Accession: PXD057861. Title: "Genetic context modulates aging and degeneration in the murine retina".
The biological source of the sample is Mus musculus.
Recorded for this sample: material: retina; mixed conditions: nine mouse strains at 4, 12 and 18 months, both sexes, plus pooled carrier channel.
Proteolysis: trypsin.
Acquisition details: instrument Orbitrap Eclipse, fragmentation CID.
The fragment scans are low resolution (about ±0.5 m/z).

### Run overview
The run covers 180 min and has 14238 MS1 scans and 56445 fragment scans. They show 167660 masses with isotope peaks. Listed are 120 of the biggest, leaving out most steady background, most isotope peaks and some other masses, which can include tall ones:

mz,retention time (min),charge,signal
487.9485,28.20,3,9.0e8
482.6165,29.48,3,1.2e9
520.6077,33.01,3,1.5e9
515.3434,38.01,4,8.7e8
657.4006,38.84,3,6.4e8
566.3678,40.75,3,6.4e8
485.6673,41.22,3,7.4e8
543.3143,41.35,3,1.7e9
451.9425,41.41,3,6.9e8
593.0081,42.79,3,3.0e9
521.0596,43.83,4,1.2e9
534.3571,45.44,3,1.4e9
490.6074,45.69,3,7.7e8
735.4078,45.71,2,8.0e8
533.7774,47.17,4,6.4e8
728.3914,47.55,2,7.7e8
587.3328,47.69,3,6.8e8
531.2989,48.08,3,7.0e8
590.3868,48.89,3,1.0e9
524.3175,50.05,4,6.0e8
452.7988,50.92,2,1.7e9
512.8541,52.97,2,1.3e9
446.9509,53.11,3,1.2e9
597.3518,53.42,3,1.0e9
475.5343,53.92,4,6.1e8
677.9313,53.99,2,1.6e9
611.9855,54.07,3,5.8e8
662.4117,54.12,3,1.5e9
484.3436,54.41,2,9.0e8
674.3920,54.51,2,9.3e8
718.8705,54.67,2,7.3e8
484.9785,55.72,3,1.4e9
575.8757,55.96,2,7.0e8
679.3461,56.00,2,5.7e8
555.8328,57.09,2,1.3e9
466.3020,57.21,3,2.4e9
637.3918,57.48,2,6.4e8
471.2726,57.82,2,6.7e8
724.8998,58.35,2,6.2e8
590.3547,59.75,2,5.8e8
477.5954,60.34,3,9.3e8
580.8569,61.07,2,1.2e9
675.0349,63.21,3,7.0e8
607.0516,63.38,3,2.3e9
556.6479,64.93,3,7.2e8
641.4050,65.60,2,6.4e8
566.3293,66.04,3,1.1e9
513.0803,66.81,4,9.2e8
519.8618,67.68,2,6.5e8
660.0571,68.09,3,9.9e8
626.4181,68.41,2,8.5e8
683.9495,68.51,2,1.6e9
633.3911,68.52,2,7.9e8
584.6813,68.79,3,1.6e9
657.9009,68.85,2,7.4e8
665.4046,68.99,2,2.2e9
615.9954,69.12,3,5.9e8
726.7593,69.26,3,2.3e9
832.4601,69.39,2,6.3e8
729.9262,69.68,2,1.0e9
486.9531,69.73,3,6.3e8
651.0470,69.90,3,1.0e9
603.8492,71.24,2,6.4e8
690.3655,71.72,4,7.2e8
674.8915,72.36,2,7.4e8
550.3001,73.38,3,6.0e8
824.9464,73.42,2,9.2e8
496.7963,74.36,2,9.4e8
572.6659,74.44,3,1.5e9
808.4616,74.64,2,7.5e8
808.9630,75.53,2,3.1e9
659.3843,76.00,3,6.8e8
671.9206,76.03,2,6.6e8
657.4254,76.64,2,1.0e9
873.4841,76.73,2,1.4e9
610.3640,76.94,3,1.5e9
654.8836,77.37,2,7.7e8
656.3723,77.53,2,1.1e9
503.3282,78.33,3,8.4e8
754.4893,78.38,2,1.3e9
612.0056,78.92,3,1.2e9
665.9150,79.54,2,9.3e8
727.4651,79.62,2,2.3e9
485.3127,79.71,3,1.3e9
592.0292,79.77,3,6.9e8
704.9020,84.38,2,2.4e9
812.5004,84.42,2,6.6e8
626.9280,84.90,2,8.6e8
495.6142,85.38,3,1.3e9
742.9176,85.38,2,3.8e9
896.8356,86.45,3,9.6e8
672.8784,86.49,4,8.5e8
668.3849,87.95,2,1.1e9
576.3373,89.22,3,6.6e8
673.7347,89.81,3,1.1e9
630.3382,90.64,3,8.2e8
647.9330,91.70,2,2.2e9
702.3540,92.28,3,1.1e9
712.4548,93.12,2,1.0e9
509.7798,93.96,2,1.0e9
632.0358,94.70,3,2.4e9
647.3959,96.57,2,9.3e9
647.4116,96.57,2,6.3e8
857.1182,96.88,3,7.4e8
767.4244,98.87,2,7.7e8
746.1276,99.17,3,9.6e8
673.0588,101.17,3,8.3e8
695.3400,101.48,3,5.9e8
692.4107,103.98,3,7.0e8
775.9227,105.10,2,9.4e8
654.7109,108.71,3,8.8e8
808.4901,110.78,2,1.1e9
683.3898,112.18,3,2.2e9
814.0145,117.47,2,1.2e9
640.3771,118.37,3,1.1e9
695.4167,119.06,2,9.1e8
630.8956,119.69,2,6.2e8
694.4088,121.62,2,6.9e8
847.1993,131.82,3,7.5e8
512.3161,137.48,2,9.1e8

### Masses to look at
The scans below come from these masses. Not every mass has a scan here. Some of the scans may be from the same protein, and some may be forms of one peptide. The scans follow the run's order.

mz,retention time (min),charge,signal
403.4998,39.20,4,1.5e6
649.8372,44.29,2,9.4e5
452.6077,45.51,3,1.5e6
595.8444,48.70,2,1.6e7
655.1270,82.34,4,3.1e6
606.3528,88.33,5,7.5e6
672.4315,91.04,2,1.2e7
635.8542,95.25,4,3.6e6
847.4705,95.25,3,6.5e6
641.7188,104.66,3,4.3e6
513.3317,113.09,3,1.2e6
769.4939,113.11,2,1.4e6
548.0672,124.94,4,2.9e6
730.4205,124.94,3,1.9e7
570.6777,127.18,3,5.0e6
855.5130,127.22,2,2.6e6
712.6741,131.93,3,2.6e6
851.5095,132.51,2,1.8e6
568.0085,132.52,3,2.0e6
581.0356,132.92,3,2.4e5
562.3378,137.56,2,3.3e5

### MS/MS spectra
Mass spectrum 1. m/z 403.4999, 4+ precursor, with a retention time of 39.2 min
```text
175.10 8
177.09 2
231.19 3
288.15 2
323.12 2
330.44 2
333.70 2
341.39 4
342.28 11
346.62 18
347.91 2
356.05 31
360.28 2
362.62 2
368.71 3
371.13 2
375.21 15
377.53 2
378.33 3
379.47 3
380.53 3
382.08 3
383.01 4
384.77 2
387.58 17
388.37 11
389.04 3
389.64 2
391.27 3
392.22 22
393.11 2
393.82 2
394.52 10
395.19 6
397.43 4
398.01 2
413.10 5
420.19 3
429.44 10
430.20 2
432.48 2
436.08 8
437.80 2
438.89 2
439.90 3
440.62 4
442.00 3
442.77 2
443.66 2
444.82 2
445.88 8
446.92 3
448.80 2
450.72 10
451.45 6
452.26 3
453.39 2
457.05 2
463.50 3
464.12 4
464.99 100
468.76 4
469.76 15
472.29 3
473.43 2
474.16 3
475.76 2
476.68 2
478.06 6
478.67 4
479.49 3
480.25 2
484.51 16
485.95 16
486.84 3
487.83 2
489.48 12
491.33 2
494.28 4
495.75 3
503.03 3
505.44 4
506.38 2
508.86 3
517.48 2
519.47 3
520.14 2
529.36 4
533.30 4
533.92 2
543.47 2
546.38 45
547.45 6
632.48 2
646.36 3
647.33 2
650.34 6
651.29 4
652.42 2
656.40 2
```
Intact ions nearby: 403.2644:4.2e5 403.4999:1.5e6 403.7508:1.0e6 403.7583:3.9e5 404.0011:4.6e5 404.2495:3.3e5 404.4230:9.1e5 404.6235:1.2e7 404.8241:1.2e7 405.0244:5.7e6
Ions assigned:
mz,ion
175.10,y1 +R
375.21,y3 +SL
489.48,y4 +N
546.38,y5 +G
342.28,y6^2+ +H
469.76,y9^2+ +IAA
429.44,b5^2+
464.99,b6^2+ +A
356.05,b7^3+ +H
547.45,y5 13C
Suggested sequence: [TMTpro]-RVLIAAHGNSLR
Conf.: confident
Alternatives: n/a
Protein: Phosphoglycerate mutase 1 (Pgam1, Q9DBJ1) (or a close relative)

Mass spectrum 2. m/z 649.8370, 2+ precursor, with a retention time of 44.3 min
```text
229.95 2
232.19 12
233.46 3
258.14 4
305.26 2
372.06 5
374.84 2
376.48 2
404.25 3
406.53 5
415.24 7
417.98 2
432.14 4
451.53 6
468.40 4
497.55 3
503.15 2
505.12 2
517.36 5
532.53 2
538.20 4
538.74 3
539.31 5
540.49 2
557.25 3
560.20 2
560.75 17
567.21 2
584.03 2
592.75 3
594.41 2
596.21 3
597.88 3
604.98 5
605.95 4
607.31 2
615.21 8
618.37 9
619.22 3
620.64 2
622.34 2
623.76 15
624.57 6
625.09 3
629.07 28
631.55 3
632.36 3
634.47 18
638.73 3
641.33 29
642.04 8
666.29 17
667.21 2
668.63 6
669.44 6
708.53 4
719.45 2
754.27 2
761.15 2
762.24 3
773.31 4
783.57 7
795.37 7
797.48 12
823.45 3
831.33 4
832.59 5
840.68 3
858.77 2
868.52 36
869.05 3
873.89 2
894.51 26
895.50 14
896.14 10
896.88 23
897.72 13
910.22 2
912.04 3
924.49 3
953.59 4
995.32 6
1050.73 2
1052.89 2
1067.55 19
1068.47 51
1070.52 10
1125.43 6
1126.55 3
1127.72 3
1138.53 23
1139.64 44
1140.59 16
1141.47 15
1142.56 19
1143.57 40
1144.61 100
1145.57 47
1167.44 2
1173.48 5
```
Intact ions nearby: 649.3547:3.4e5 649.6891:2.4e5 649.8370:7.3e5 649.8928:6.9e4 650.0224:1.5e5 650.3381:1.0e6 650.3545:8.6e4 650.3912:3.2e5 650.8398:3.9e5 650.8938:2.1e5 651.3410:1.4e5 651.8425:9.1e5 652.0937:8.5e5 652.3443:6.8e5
Ions assigned:
mz,ion
232.19,y2 +GR
404.25,y4 +GD
517.36,y5 +I
831.33,y8 +AEN
468.40,b1 +[TMTpro]-Y
539.31,b2 +A
1067.55,b7
540.49,b2 13C
Suggested sequence: [TMTpro]-YAENIGDGR
Conf.: tentative
Alternatives: n/a
Protein: Beta-catenin-like protein 1 (Ctnnbl1, Q9CWL8), if the peptide is right

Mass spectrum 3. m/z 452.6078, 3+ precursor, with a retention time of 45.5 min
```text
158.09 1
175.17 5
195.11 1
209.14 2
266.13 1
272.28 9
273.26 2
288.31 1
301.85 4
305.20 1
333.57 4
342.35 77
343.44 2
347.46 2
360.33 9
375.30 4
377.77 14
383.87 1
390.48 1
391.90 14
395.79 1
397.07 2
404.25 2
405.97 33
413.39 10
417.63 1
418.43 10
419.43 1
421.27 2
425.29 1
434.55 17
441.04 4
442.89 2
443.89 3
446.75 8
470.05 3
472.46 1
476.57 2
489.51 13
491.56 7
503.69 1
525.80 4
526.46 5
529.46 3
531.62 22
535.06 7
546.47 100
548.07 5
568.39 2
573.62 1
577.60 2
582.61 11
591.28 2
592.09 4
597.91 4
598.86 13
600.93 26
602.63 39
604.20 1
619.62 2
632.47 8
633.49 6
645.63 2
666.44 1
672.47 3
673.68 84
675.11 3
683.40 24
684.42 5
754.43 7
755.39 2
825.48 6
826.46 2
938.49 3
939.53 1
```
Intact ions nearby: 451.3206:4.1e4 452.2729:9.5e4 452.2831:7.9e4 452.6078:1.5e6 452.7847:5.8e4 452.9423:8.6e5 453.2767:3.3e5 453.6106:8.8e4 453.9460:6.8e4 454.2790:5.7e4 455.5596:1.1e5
Relative to scan 1, the neutral mass is about 255.17 Da lighter. Recurring here: that scan's y1, y3, y4, y5, y6^2+ and y9^2+.
Ions assigned:
mz,ion
175.17,y1 +R
375.30,y3 +SL
489.51,y4 +N
546.47,y5 +G
683.40,y6 +H
342.35,y6^2+
754.43,y7 +A
377.77,y7^2+
825.48,y8 +A
413.39,y8^2+
470.05,y9^2+ +I
418.43,b1 +[TMTpro]-L
531.62,b2 +I
602.63,b3 +A
673.68,b4 +A
405.97,b5^2+ +H
434.55,b6^2+ +G
491.56,b7^2+ +N
535.06,b8^2+ +S
582.61,b9-H2O^2+
419.43,b1 13C
684.42,y6 13C
755.39,y7 13C
826.46,y8 13C
Suggested sequence: [TMTpro]-LIAAHGNSLR
Conf.: confident
Alternatives: n/a
Protein: Phosphoglycerate mutase 1 (Pgam1, Q9DBJ1) (or a close relative)

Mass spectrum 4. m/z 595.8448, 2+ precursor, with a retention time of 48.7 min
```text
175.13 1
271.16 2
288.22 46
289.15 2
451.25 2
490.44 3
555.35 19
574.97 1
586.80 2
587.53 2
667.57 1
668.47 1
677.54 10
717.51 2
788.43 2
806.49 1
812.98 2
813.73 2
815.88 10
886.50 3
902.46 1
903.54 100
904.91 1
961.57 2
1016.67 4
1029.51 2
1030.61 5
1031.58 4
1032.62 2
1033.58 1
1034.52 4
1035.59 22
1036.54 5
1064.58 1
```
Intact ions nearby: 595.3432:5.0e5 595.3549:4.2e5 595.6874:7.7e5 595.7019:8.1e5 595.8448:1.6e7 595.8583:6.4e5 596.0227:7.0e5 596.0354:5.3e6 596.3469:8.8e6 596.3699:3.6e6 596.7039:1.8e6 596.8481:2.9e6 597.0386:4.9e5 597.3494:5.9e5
Ions assigned:
mz,ion
288.22,y2 +IR
717.51,b5
903.54,b7 +AD
1016.67,b8 +I
271.16,y2-NH3
886.50,b7-NH3
Suggested sequence: [TMTpro]-AVGNAADIR
Conf.: fairly confident
Alternatives: n/a
Protein: Metalloproteinase inhibitor 1 (Timp1, P12032)

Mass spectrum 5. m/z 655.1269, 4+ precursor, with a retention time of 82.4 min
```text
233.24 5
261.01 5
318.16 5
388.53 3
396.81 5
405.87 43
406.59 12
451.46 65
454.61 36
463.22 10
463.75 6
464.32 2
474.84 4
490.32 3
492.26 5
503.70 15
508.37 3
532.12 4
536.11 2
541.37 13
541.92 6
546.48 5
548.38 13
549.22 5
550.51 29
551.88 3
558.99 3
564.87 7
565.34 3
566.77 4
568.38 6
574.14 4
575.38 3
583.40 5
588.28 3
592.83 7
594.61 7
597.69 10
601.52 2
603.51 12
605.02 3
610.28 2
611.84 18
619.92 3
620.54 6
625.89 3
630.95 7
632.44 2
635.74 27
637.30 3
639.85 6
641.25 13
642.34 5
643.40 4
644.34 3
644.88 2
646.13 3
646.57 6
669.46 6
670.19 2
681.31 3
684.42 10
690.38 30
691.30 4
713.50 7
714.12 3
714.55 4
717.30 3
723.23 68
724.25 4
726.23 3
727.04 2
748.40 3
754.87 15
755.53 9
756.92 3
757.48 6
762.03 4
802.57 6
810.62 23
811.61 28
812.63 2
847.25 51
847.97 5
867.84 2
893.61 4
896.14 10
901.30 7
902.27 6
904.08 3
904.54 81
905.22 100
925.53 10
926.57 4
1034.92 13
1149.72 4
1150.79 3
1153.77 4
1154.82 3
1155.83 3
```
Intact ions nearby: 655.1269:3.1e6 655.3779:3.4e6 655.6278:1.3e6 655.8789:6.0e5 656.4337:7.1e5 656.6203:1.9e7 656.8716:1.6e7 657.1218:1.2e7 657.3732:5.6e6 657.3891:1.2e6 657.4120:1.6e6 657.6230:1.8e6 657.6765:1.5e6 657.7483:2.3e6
Ions assigned:
mz,ion
451.46,y1 +K[TMTpro]
550.51,y2 +V
713.50,y3 +Y
810.62,y4 +P
405.87,y4^2+
925.53,y5 +D
463.22,y5^2+
641.25,y9^2+
684.42,y10^2+ +S
454.61,b3^2+ +[TMTpro]-GLK[TMTpro]
754.87,b9^2+
811.61,b10^2+ +L
847.25,b11^2+ +A
904.54,b12^2+ +D
1034.92,b14^2+ +PY
926.57,y5 13C
Suggested sequence: [TMTpro]-GLK[TMTpro]PMDSNGLADPYVK[TMTpro]
Conf.: confident
Alternatives: n/a
Protein: Rabphilin-3A (Rph3a, P47708)

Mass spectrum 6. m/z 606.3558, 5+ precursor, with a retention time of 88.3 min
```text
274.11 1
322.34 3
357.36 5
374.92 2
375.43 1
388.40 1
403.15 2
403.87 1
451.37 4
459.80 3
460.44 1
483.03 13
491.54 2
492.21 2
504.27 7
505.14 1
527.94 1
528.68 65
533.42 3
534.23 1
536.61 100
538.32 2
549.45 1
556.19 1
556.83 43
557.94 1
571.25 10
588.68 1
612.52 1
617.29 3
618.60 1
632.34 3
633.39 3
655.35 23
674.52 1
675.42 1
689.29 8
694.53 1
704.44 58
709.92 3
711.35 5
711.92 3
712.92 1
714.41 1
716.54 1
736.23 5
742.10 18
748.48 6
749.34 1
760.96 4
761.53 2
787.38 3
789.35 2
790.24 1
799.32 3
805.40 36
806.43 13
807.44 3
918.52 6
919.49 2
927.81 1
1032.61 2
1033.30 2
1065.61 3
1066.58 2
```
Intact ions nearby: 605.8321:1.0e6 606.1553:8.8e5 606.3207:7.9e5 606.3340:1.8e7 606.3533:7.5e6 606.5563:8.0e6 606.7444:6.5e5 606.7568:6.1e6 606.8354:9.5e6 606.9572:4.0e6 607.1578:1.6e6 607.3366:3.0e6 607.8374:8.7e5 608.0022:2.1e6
Ions assigned:
mz,ion
504.27,y4
633.39,y5 +E
748.48,y6 +D
805.40,y7 +G
918.52,y8 +L
459.80,y8^2+
1065.61,y9 +F
533.42,y9^2+
711.35,y12^2+ +PMQ
1032.61,y15^2+ +PIK[TMTpro]
483.03,b3^2+ +[TMTpro]-NLK[TMTpro]
655.35,b9^3+
704.44,b10^3+ +F
742.10,b11^3+ +L
357.36,y3-H2O
787.38,y7-H2O
505.14,y4 13C
749.34,y6 13C
806.43,y7 13C
919.49,y8 13C
1066.58,y9 13C
Suggested sequence: [TMTpro]-NLK[TMTpro]PIK[TMTpro]PMQFLGDEETVR
Conf.: confident
Alternatives: n/a
Protein: Phosphoglycerate mutase 1 (Pgam1, Q9DBJ1)

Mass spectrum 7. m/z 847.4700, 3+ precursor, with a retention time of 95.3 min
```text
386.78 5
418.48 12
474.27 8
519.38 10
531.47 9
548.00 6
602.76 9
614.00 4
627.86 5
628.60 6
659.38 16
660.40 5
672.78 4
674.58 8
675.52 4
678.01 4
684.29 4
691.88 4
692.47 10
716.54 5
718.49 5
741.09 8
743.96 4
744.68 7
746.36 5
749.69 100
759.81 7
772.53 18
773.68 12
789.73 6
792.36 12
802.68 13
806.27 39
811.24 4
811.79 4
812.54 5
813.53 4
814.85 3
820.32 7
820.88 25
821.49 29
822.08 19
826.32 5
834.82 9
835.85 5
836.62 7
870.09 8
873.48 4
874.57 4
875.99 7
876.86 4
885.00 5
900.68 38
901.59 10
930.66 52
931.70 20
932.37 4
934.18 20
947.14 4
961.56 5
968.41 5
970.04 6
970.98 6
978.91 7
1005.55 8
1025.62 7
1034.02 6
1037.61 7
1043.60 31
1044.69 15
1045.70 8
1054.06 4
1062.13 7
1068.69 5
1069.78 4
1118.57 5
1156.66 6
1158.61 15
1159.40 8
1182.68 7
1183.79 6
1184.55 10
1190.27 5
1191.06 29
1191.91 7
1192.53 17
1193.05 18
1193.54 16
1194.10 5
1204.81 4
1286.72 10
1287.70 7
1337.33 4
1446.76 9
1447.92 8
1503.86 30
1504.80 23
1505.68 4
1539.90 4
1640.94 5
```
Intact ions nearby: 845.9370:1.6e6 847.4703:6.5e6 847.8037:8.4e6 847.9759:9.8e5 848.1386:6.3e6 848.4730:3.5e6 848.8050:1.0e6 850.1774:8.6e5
Ions assigned:
mz,ion
474.27,y4
674.58,y6 +SL
802.68,y7 +Q
873.48,y8 +A
930.66,y9 +G
1043.60,y10 +I
1158.61,y11 +D
1286.72,y12 +Q
1446.76,y13 +C[Carbamidomethyl]
1503.86,y14 +G
1640.94,y15 +H
820.88,y15^2+
885.00,y16^2+ +Q
970.04,y18^2+ +GI
1005.55,y19^2+ +A
1062.13,y20^2+ +I
418.48,b1 +[TMTpro]-L
531.47,b2 +I
659.38,b4 +AG
772.53,b5 +I
900.68,b6 +Q
1037.61,b7 +H
519.38,b7^2+
749.69,b11^2+
806.27,b12^2+ +I
834.82,b13^2+ +G
870.09,b14^2+ +A
934.18,b15^2+ +Q
660.40,b4 13C
675.52,y6 13C
773.68,b5 13C
901.59,b6 13C
931.70,y9 13C
1044.69,y10 13C
1287.70,y12 13C
1447.92,y13 13C
1504.80,y14 13C
Suggested sequence: [TMTpro]-LIAGIQHGC[Carbamidomethyl]QDIGAQSLSVLR
Conf.: confident
Alternatives: n/a
Protein: Inosine-5'-monophosphate dehydrogenase 1 (Impdh1, P50096)

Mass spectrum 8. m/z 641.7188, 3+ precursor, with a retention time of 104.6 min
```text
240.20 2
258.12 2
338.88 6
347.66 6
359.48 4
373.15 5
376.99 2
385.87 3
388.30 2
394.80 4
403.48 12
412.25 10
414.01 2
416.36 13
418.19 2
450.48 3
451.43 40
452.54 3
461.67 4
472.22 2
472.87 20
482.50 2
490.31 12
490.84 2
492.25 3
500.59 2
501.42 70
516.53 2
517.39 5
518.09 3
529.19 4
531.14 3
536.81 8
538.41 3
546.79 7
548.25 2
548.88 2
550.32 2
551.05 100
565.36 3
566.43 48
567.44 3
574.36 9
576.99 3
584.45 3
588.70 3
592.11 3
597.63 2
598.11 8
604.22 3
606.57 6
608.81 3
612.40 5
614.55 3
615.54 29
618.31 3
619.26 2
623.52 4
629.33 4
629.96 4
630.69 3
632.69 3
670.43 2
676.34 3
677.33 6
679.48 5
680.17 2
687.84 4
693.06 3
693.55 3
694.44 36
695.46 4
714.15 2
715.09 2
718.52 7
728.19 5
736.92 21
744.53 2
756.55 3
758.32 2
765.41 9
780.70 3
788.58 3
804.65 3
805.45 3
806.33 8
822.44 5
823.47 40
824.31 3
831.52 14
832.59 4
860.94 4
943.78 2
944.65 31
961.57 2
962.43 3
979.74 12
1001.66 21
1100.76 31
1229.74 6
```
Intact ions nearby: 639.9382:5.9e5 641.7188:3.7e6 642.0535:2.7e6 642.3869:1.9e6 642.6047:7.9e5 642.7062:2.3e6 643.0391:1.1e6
Ions assigned:
mz,ion
451.43,y1 +K[TMTpro]
566.43,y2 +D
694.44,y3 +Q
823.47,y4 +E
412.25,y4^2+
979.74,y6 +GV
490.31,y6^2+
517.39,b2 +[TMTpro]-IV
718.52,b4 +SN
831.52,b5 +L
416.36,b5^2+
944.65,b6 +L
472.87,b6^2+
1001.66,b7 +G
501.42,b7^2+
1100.76,b8 +V
551.05,b8^2+
1229.74,b9 +E
615.54,b9^2+
679.48,b10^2+ +Q
736.92,b11^2+ +D
452.54,y1 13C
567.44,y2 13C
695.46,y3 13C
824.31,y4 13C
832.59,b5 13C
Suggested sequence: [TMTpro]-IVSNLLGVEQDK[TMTpro]
Conf.: confident
Alternatives: n/a
Protein: Steroid hormone receptor ERR2 (Esrrb, Q61539)

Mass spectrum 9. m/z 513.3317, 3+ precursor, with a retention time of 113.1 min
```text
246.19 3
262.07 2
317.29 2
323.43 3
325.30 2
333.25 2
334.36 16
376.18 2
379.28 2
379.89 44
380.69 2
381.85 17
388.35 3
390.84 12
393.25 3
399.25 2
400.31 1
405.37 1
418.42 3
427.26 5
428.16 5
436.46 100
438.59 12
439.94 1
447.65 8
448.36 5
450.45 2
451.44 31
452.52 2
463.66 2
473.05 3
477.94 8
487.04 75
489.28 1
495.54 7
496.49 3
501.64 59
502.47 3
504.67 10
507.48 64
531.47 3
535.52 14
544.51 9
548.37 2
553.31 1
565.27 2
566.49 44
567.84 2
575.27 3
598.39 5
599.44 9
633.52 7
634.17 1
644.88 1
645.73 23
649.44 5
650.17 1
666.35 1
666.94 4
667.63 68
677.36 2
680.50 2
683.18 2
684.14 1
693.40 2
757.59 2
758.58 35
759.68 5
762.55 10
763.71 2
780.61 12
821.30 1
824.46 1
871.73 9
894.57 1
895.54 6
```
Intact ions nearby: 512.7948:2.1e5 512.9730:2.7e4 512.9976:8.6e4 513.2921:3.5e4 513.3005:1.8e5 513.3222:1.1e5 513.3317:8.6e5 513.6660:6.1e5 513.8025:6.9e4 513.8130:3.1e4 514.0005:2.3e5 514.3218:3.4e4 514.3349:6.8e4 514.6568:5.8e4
Ions assigned:
mz,ion
451.44,y1 +K[TMTpro]
566.49,y2 +D
667.63,y3 +T
334.36,y3^2+
780.61,y4 +L
390.84,y4^2+
447.65,y5^2+ +L
504.67,y6^2+ +N
418.42,b1 +[TMTpro]-I
531.47,b2 +I
758.58,b4 +NL
379.89,b4^2+
871.73,b5 +L
436.46,b5^2+
487.04,b6^2+ +T
544.51,b7^2+ +D
649.44,y3-H2O
762.55,y4-H2O
381.85,y4-H2O^2+
438.59,y5-H2O^2+
477.94,b6-H2O^2+
535.52,b7-H2O^2+
507.48,p-H2O^3+
452.52,y1 13C
759.68,b4 13C
763.71,y4-H2O 13C
Suggested sequence: [TMTpro]-IINLLTDK[TMTpro]
Conf.: confident
Alternatives: n/a
Protein: Lipopolysaccharide-responsive and beige-like anchor protein (Lrba, Q9ESE1)

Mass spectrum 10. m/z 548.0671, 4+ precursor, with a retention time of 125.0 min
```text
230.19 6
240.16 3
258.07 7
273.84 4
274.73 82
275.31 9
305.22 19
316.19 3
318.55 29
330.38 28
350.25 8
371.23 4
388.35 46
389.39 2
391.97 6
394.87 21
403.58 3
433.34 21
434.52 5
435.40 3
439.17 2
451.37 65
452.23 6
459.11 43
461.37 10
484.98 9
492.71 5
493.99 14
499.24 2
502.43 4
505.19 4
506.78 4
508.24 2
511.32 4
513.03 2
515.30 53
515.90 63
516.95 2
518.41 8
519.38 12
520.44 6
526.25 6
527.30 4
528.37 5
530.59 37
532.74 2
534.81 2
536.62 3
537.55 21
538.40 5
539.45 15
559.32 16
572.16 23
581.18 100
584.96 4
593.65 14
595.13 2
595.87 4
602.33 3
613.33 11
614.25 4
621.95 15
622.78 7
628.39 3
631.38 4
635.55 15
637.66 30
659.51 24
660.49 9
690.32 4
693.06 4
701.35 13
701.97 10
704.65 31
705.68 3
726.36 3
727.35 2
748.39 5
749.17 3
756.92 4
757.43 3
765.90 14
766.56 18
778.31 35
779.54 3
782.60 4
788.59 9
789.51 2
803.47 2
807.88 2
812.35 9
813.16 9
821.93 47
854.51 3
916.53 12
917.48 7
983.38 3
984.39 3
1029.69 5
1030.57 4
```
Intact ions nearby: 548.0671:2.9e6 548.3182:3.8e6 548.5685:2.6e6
Ions assigned:
mz,ion
451.37,y1 +K[TMTpro]
274.73,y2^2+ +P
635.55,y3 +S
318.55,y3^2+
782.60,y4 +F
493.99,y6^2+ +GF
537.55,y7^2+ +S
581.18,y8^2+ +S
637.66,y9^2+ +L
701.35,y10^2+ +Q
765.90,y11^2+ +E
433.34,b1 +[TMTpro]-Q
659.51,b3 +II
788.59,b4 +E
916.53,b5 +Q
1029.69,b6 +L
559.32,b7^2+ +S
704.65,b10^2+ +SGF
778.31,b11^2+ +F
821.93,b12^2+ +S
593.65,b8-H2O^2+
621.95,b9-H2O^2+
518.41,a2
434.52,b1 13C
452.23,y1 13C
660.49,b3 13C
789.51,b4 13C
917.48,b5 13C
1030.57,b6 13C
Suggested sequence: [TMTpro]-QIIEQLSSGFFSPK[TMTpro]
Conf.: confident
Alternatives: n/a
Protein: Glycogen phosphorylase, muscle form (Pygm, Q9WUB3)

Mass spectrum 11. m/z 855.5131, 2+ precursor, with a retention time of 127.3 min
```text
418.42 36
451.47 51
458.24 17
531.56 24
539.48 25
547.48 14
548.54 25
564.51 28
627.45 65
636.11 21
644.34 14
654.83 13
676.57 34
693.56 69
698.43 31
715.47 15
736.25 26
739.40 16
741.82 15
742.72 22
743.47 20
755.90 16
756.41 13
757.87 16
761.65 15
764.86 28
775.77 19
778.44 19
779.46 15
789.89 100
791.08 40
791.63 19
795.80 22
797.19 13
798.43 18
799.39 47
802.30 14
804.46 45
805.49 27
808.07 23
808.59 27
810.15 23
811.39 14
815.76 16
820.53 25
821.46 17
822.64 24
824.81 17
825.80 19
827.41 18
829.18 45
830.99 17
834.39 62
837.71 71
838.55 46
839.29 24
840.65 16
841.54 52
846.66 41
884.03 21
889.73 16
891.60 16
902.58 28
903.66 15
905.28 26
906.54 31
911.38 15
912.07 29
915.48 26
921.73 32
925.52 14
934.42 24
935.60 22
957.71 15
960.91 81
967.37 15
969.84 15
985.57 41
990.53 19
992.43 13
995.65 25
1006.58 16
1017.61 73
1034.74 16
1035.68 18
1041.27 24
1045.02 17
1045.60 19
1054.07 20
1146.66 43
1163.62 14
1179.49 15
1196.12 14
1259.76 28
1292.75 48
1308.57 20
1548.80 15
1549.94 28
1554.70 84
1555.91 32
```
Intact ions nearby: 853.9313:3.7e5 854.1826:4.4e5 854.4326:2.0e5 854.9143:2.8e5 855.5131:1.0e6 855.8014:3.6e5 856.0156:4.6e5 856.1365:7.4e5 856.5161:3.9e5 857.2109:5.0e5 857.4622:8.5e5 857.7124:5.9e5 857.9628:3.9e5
Ions assigned:
mz,ion
451.47,y1 +K[TMTpro]
564.51,y2 +L
693.56,y3 +E
808.59,y4 +D
921.73,y5 +I
1034.74,y6 +I
1163.62,y7 +E
1292.75,y8 +E
418.42,b1 +[TMTpro]-I
547.48,b2 +E
676.57,b3 +E
902.58,b5 +II
1017.61,b6 +D
1146.66,b7 +E
1259.76,b8 +L
846.66,p-H2O^2+
903.66,b5 13C
Suggested sequence: [TMTpro]-IEEIIDELK[TMTpro]
Conf.: confident
Alternatives: n/a
Protein: NADH dehydrogenase [ubiquinone] flavoprotein 2, mitochondrial (Ndufv2, Q9D6J6)

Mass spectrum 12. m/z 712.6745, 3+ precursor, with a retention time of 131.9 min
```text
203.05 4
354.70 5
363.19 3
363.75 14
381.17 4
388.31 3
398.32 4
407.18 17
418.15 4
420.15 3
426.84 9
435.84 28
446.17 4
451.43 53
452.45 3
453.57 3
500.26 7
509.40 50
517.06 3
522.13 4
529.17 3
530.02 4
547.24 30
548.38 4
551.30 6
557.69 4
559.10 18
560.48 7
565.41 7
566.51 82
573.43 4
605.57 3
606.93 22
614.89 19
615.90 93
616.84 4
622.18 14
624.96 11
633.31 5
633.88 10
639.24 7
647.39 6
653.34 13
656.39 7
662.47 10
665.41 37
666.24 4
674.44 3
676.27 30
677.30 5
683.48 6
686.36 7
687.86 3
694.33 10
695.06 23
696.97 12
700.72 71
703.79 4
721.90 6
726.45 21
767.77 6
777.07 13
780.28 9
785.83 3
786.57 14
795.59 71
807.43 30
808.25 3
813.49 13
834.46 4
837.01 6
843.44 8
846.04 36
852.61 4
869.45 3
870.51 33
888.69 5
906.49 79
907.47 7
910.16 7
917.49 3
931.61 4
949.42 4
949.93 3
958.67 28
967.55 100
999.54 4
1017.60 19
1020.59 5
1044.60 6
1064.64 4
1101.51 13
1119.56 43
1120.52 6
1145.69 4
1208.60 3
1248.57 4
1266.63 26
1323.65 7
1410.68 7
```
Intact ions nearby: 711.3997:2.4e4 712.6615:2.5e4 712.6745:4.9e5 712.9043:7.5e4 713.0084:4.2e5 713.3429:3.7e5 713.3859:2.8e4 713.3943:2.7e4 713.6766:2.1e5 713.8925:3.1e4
Ions assigned:
mz,ion
451.43,y1 +K[TMTpro]
566.51,y2 +D
726.45,y3 +C[Carbamidomethyl]
363.75,y3^2+
813.49,y4 +S
407.18,y4^2+
870.51,y5 +G
435.84,y5^2+
1017.60,y6 +F
509.40,y6^2+
559.10,y7^2+ +V
615.90,y8^2+ +N
665.41,y9^2+ +V
721.90,y10^2+ +L
795.59,y11^2+ +F
846.04,y12^2+ +T
910.16,y13^2+ +Q
967.55,y14^2+ +D
203.05,b1 +[Acetyl]-C[Carbamidomethyl]
446.17,b3 +DQ
547.24,b4 +T
694.33,b5 +F
807.43,b6 +L
906.49,b7 +V
1020.59,b8 +N
1119.56,b9 +V
560.48,b9^2+
1266.63,b10 +F
633.88,b10^2+
1323.65,b11 +G
662.47,b11^2+
1410.68,b12 +S
843.44,b14^2+ +C[Carbamidomethyl]D
999.54,y6-H2O
606.93,y8-H2O^2+
958.67,y14-H2O^2+
676.27,b5-H2O
1101.51,b9-H2O
624.96,b10-H2O^2+
653.34,b11-H2O^2+
696.97,b12-H2O^2+
777.07,b13-H2O^2+
834.46,b14-H2O^2+
418.15,a3
452.45,y1 13C
808.25,b6 13C
907.47,b7 13C
1120.52,b9 13C
Suggested sequence: [Acetyl]-C[Carbamidomethyl]DQTFLVNVFGSC[Carbamidomethyl]DK[TMTpro]
Conf.: confident
Alternatives: n/a
Protein: Guanine nucleotide-binding protein subunit beta-5 (Gnb5, P62881)

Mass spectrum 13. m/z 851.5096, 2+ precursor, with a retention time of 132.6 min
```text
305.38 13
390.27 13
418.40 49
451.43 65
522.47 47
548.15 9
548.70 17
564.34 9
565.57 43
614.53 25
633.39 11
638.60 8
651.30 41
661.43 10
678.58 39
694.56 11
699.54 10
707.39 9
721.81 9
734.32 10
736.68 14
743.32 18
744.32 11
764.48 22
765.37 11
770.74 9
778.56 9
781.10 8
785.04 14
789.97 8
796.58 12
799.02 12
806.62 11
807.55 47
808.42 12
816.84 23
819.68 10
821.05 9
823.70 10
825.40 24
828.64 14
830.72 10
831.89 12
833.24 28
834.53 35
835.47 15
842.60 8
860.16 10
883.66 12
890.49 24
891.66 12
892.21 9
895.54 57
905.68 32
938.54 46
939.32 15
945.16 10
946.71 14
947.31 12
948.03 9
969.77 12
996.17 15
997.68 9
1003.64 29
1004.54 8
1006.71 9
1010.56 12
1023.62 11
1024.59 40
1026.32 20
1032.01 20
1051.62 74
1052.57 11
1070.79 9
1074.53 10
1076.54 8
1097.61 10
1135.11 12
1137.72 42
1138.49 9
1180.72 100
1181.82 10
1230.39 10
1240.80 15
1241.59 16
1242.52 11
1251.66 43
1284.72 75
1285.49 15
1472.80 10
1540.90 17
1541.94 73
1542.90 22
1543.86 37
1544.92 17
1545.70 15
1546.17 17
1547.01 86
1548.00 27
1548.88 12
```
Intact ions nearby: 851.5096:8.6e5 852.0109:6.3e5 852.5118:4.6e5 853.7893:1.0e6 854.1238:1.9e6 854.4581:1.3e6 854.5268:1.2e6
Ions assigned:
mz,ion
451.43,y1 +K[TMTpro]
522.47,y2 +A
651.30,y3 +E
764.48,y4 +L
895.54,y5 +M
1024.59,y6 +E
1137.72,y7 +L
1284.72,y8 +F
418.40,b1 +[TMTpro]-L
565.57,b2 +F
678.58,b3 +L
807.55,b4 +E
938.54,b5 +M
1051.62,b6 +L
1180.72,b7 +E
1251.66,b8 +A
390.27,a1
842.60,p-H2O^2+
765.37,y4 13C
808.42,b4 13C
1052.57,b6 13C
1181.82,b7 13C
Suggested sequence: [TMTpro]-LFLEMLEAK[TMTpro]
Conf.: confident
Alternatives: n/a
Protein: Steroid hormone receptor ERR2 (Esrrb, Q61539) (or a close relative)

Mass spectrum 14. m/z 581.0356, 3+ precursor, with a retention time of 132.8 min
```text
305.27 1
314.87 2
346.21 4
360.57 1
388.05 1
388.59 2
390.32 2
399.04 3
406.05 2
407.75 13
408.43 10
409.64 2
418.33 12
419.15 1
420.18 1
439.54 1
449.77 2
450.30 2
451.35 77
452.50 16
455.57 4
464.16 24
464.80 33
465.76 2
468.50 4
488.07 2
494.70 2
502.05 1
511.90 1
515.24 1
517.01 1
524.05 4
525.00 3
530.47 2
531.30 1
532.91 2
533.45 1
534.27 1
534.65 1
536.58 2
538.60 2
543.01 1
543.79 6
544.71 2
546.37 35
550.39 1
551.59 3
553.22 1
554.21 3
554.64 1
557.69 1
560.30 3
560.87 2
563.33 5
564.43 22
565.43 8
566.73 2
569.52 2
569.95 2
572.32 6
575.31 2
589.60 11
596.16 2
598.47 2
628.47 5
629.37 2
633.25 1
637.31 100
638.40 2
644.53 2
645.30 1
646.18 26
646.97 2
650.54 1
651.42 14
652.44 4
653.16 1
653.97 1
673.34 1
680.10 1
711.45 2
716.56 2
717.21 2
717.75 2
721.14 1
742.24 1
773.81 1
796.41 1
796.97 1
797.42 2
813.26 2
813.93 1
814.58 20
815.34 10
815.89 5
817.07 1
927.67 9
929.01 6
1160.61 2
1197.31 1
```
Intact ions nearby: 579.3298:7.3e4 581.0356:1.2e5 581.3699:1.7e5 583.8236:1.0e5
Ions assigned:
mz,ion
451.35,y1 +K[TMTpro]
564.43,y2 +L
651.42,y3 +S
418.33,b1 +[TMTpro]-I
628.47,b3 +PL
589.60,b7^2+
646.18,b8^2+ +L
637.31,b8-H2O^2+
390.32,a1
407.75,y4^2+ or b4^2+
464.16,y5^2+ or b5^2+
814.58,y4 or b4
927.67,b5 or y5
419.15,b1 13C
452.50,y1 13C
565.43,y2 13C
629.37,b3 13C
652.44,y3 13C
Suggested sequence: [TMTpro]-IPLWIYSLK[TMTpro]
Conf.: confident
Alternatives: n/a
Protein: Volume-regulated anion channel subunit LRRC8A (Lrrc8a, Q80WG5)

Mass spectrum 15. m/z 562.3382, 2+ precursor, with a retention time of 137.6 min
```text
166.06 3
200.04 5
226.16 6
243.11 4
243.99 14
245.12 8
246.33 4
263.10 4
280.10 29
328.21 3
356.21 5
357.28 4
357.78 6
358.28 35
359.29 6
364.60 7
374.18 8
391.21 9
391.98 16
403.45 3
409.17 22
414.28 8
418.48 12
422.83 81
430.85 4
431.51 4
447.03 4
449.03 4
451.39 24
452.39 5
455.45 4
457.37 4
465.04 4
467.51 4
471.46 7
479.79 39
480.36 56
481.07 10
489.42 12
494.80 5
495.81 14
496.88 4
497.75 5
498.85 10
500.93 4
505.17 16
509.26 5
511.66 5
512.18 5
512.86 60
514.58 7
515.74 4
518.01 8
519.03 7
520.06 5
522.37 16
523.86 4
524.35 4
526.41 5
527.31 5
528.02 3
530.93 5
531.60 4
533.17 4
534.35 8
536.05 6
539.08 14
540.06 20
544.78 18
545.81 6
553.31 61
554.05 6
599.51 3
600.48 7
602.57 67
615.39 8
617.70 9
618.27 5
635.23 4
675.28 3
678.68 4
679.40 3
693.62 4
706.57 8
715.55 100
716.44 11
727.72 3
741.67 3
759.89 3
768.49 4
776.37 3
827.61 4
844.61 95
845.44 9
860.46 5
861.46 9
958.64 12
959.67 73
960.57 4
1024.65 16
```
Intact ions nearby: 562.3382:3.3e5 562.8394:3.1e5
Ions assigned:
mz,ion
166.06,y1 +F
280.10,y2 +N
409.17,y3 +E
522.37,y4 +L
706.57,y6 +AL
418.48,b1 +[TMTpro]-L
489.42,b2 +A
602.57,b3 +L
715.55,b4 +L
844.61,b5 +E
958.64,b6 +N
391.21,y3-H2O
471.46,b2-H2O
553.31,p-H2O^2+
716.44,b4 13C
845.44,b5 13C
Suggested sequence: [TMTpro]-LALLENF
Conf.: confident
Alternatives: n/a
Protein: Beta-catenin-like protein 1 (Ctnnbl1, Q9CWL8)

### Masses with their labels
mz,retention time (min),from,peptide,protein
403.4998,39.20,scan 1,[TMTpro]-RVLIAAHGNSLR,Pgam1 (or a close relative)
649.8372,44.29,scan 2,[TMTpro]-YAENIGDGR (uncertain),"Ctnnbl1, if the peptide is right"
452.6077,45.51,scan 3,[TMTpro]-LIAAHGNSLR,Pgam1 (or a close relative)
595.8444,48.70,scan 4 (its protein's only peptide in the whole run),[TMTpro]-AVGNAADIR,Timp1 (rests on one peptide)
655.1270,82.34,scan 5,[TMTpro]-GLK[TMTpro]PMDSNGLADPYVK[TMTpro],Rph3a
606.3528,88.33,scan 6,[TMTpro]-NLK[TMTpro]PIK[TMTpro]PMQFLGDEETVR,Pgam1
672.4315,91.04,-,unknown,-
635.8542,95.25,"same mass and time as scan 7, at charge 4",[TMTpro]-LIAGIQHGC[Carbamidomethyl]QDIGAQSLSVLR,Impdh1
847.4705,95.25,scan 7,[TMTpro]-LIAGIQHGC[Carbamidomethyl]QDIGAQSLSVLR,Impdh1
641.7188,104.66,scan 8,[TMTpro]-IVSNLLGVEQDK[TMTpro],Esrrb
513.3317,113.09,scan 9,[TMTpro]-IINLLTDK[TMTpro],Lrba
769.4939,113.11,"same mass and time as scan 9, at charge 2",[TMTpro]-IINLLTDK[TMTpro],Lrba
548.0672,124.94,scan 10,[TMTpro]-QIIEQLSSGFFSPK[TMTpro],Pygm
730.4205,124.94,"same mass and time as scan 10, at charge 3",[TMTpro]-QIIEQLSSGFFSPK[TMTpro],Pygm
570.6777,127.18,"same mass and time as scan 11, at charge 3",[TMTpro]-IEEIIDELK[TMTpro],Ndufv2
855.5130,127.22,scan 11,[TMTpro]-IEEIIDELK[TMTpro],Ndufv2
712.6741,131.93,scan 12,[Acetyl]-C[Carbamidomethyl]DQTFLVNVFGSC[Carbamidomethyl]DK[TMTpro],Gnb5
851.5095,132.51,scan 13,[TMTpro]-LFLEMLEAK[TMTpro],Esrrb (or a close relative)
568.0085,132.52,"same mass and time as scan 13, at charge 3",[TMTpro]-LFLEMLEAK[TMTpro],Esrrb (or a close relative)
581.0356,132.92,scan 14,[TMTpro]-IPLWIYSLK[TMTpro],Lrrc8a
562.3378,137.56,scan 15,[TMTpro]-LALLENF,Ctnnbl1

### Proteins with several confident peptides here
- Scans 1, 3 and 6: 3 peptides of Phosphoglycerate mutase 1 (Pgam1, Q9DBJ1). These scans cover residues 180-191 and 223-240 of its 254 residues. 2 of the peptides could also come from a close relative.
- Scans 8 and 13: 2 peptides of Steroid hormone receptor ERR2 (Esrrb, Q61539). These scans cover residues 212-223 and 424-432 of its 433 residues. 1 of the peptides could also come from a close relative.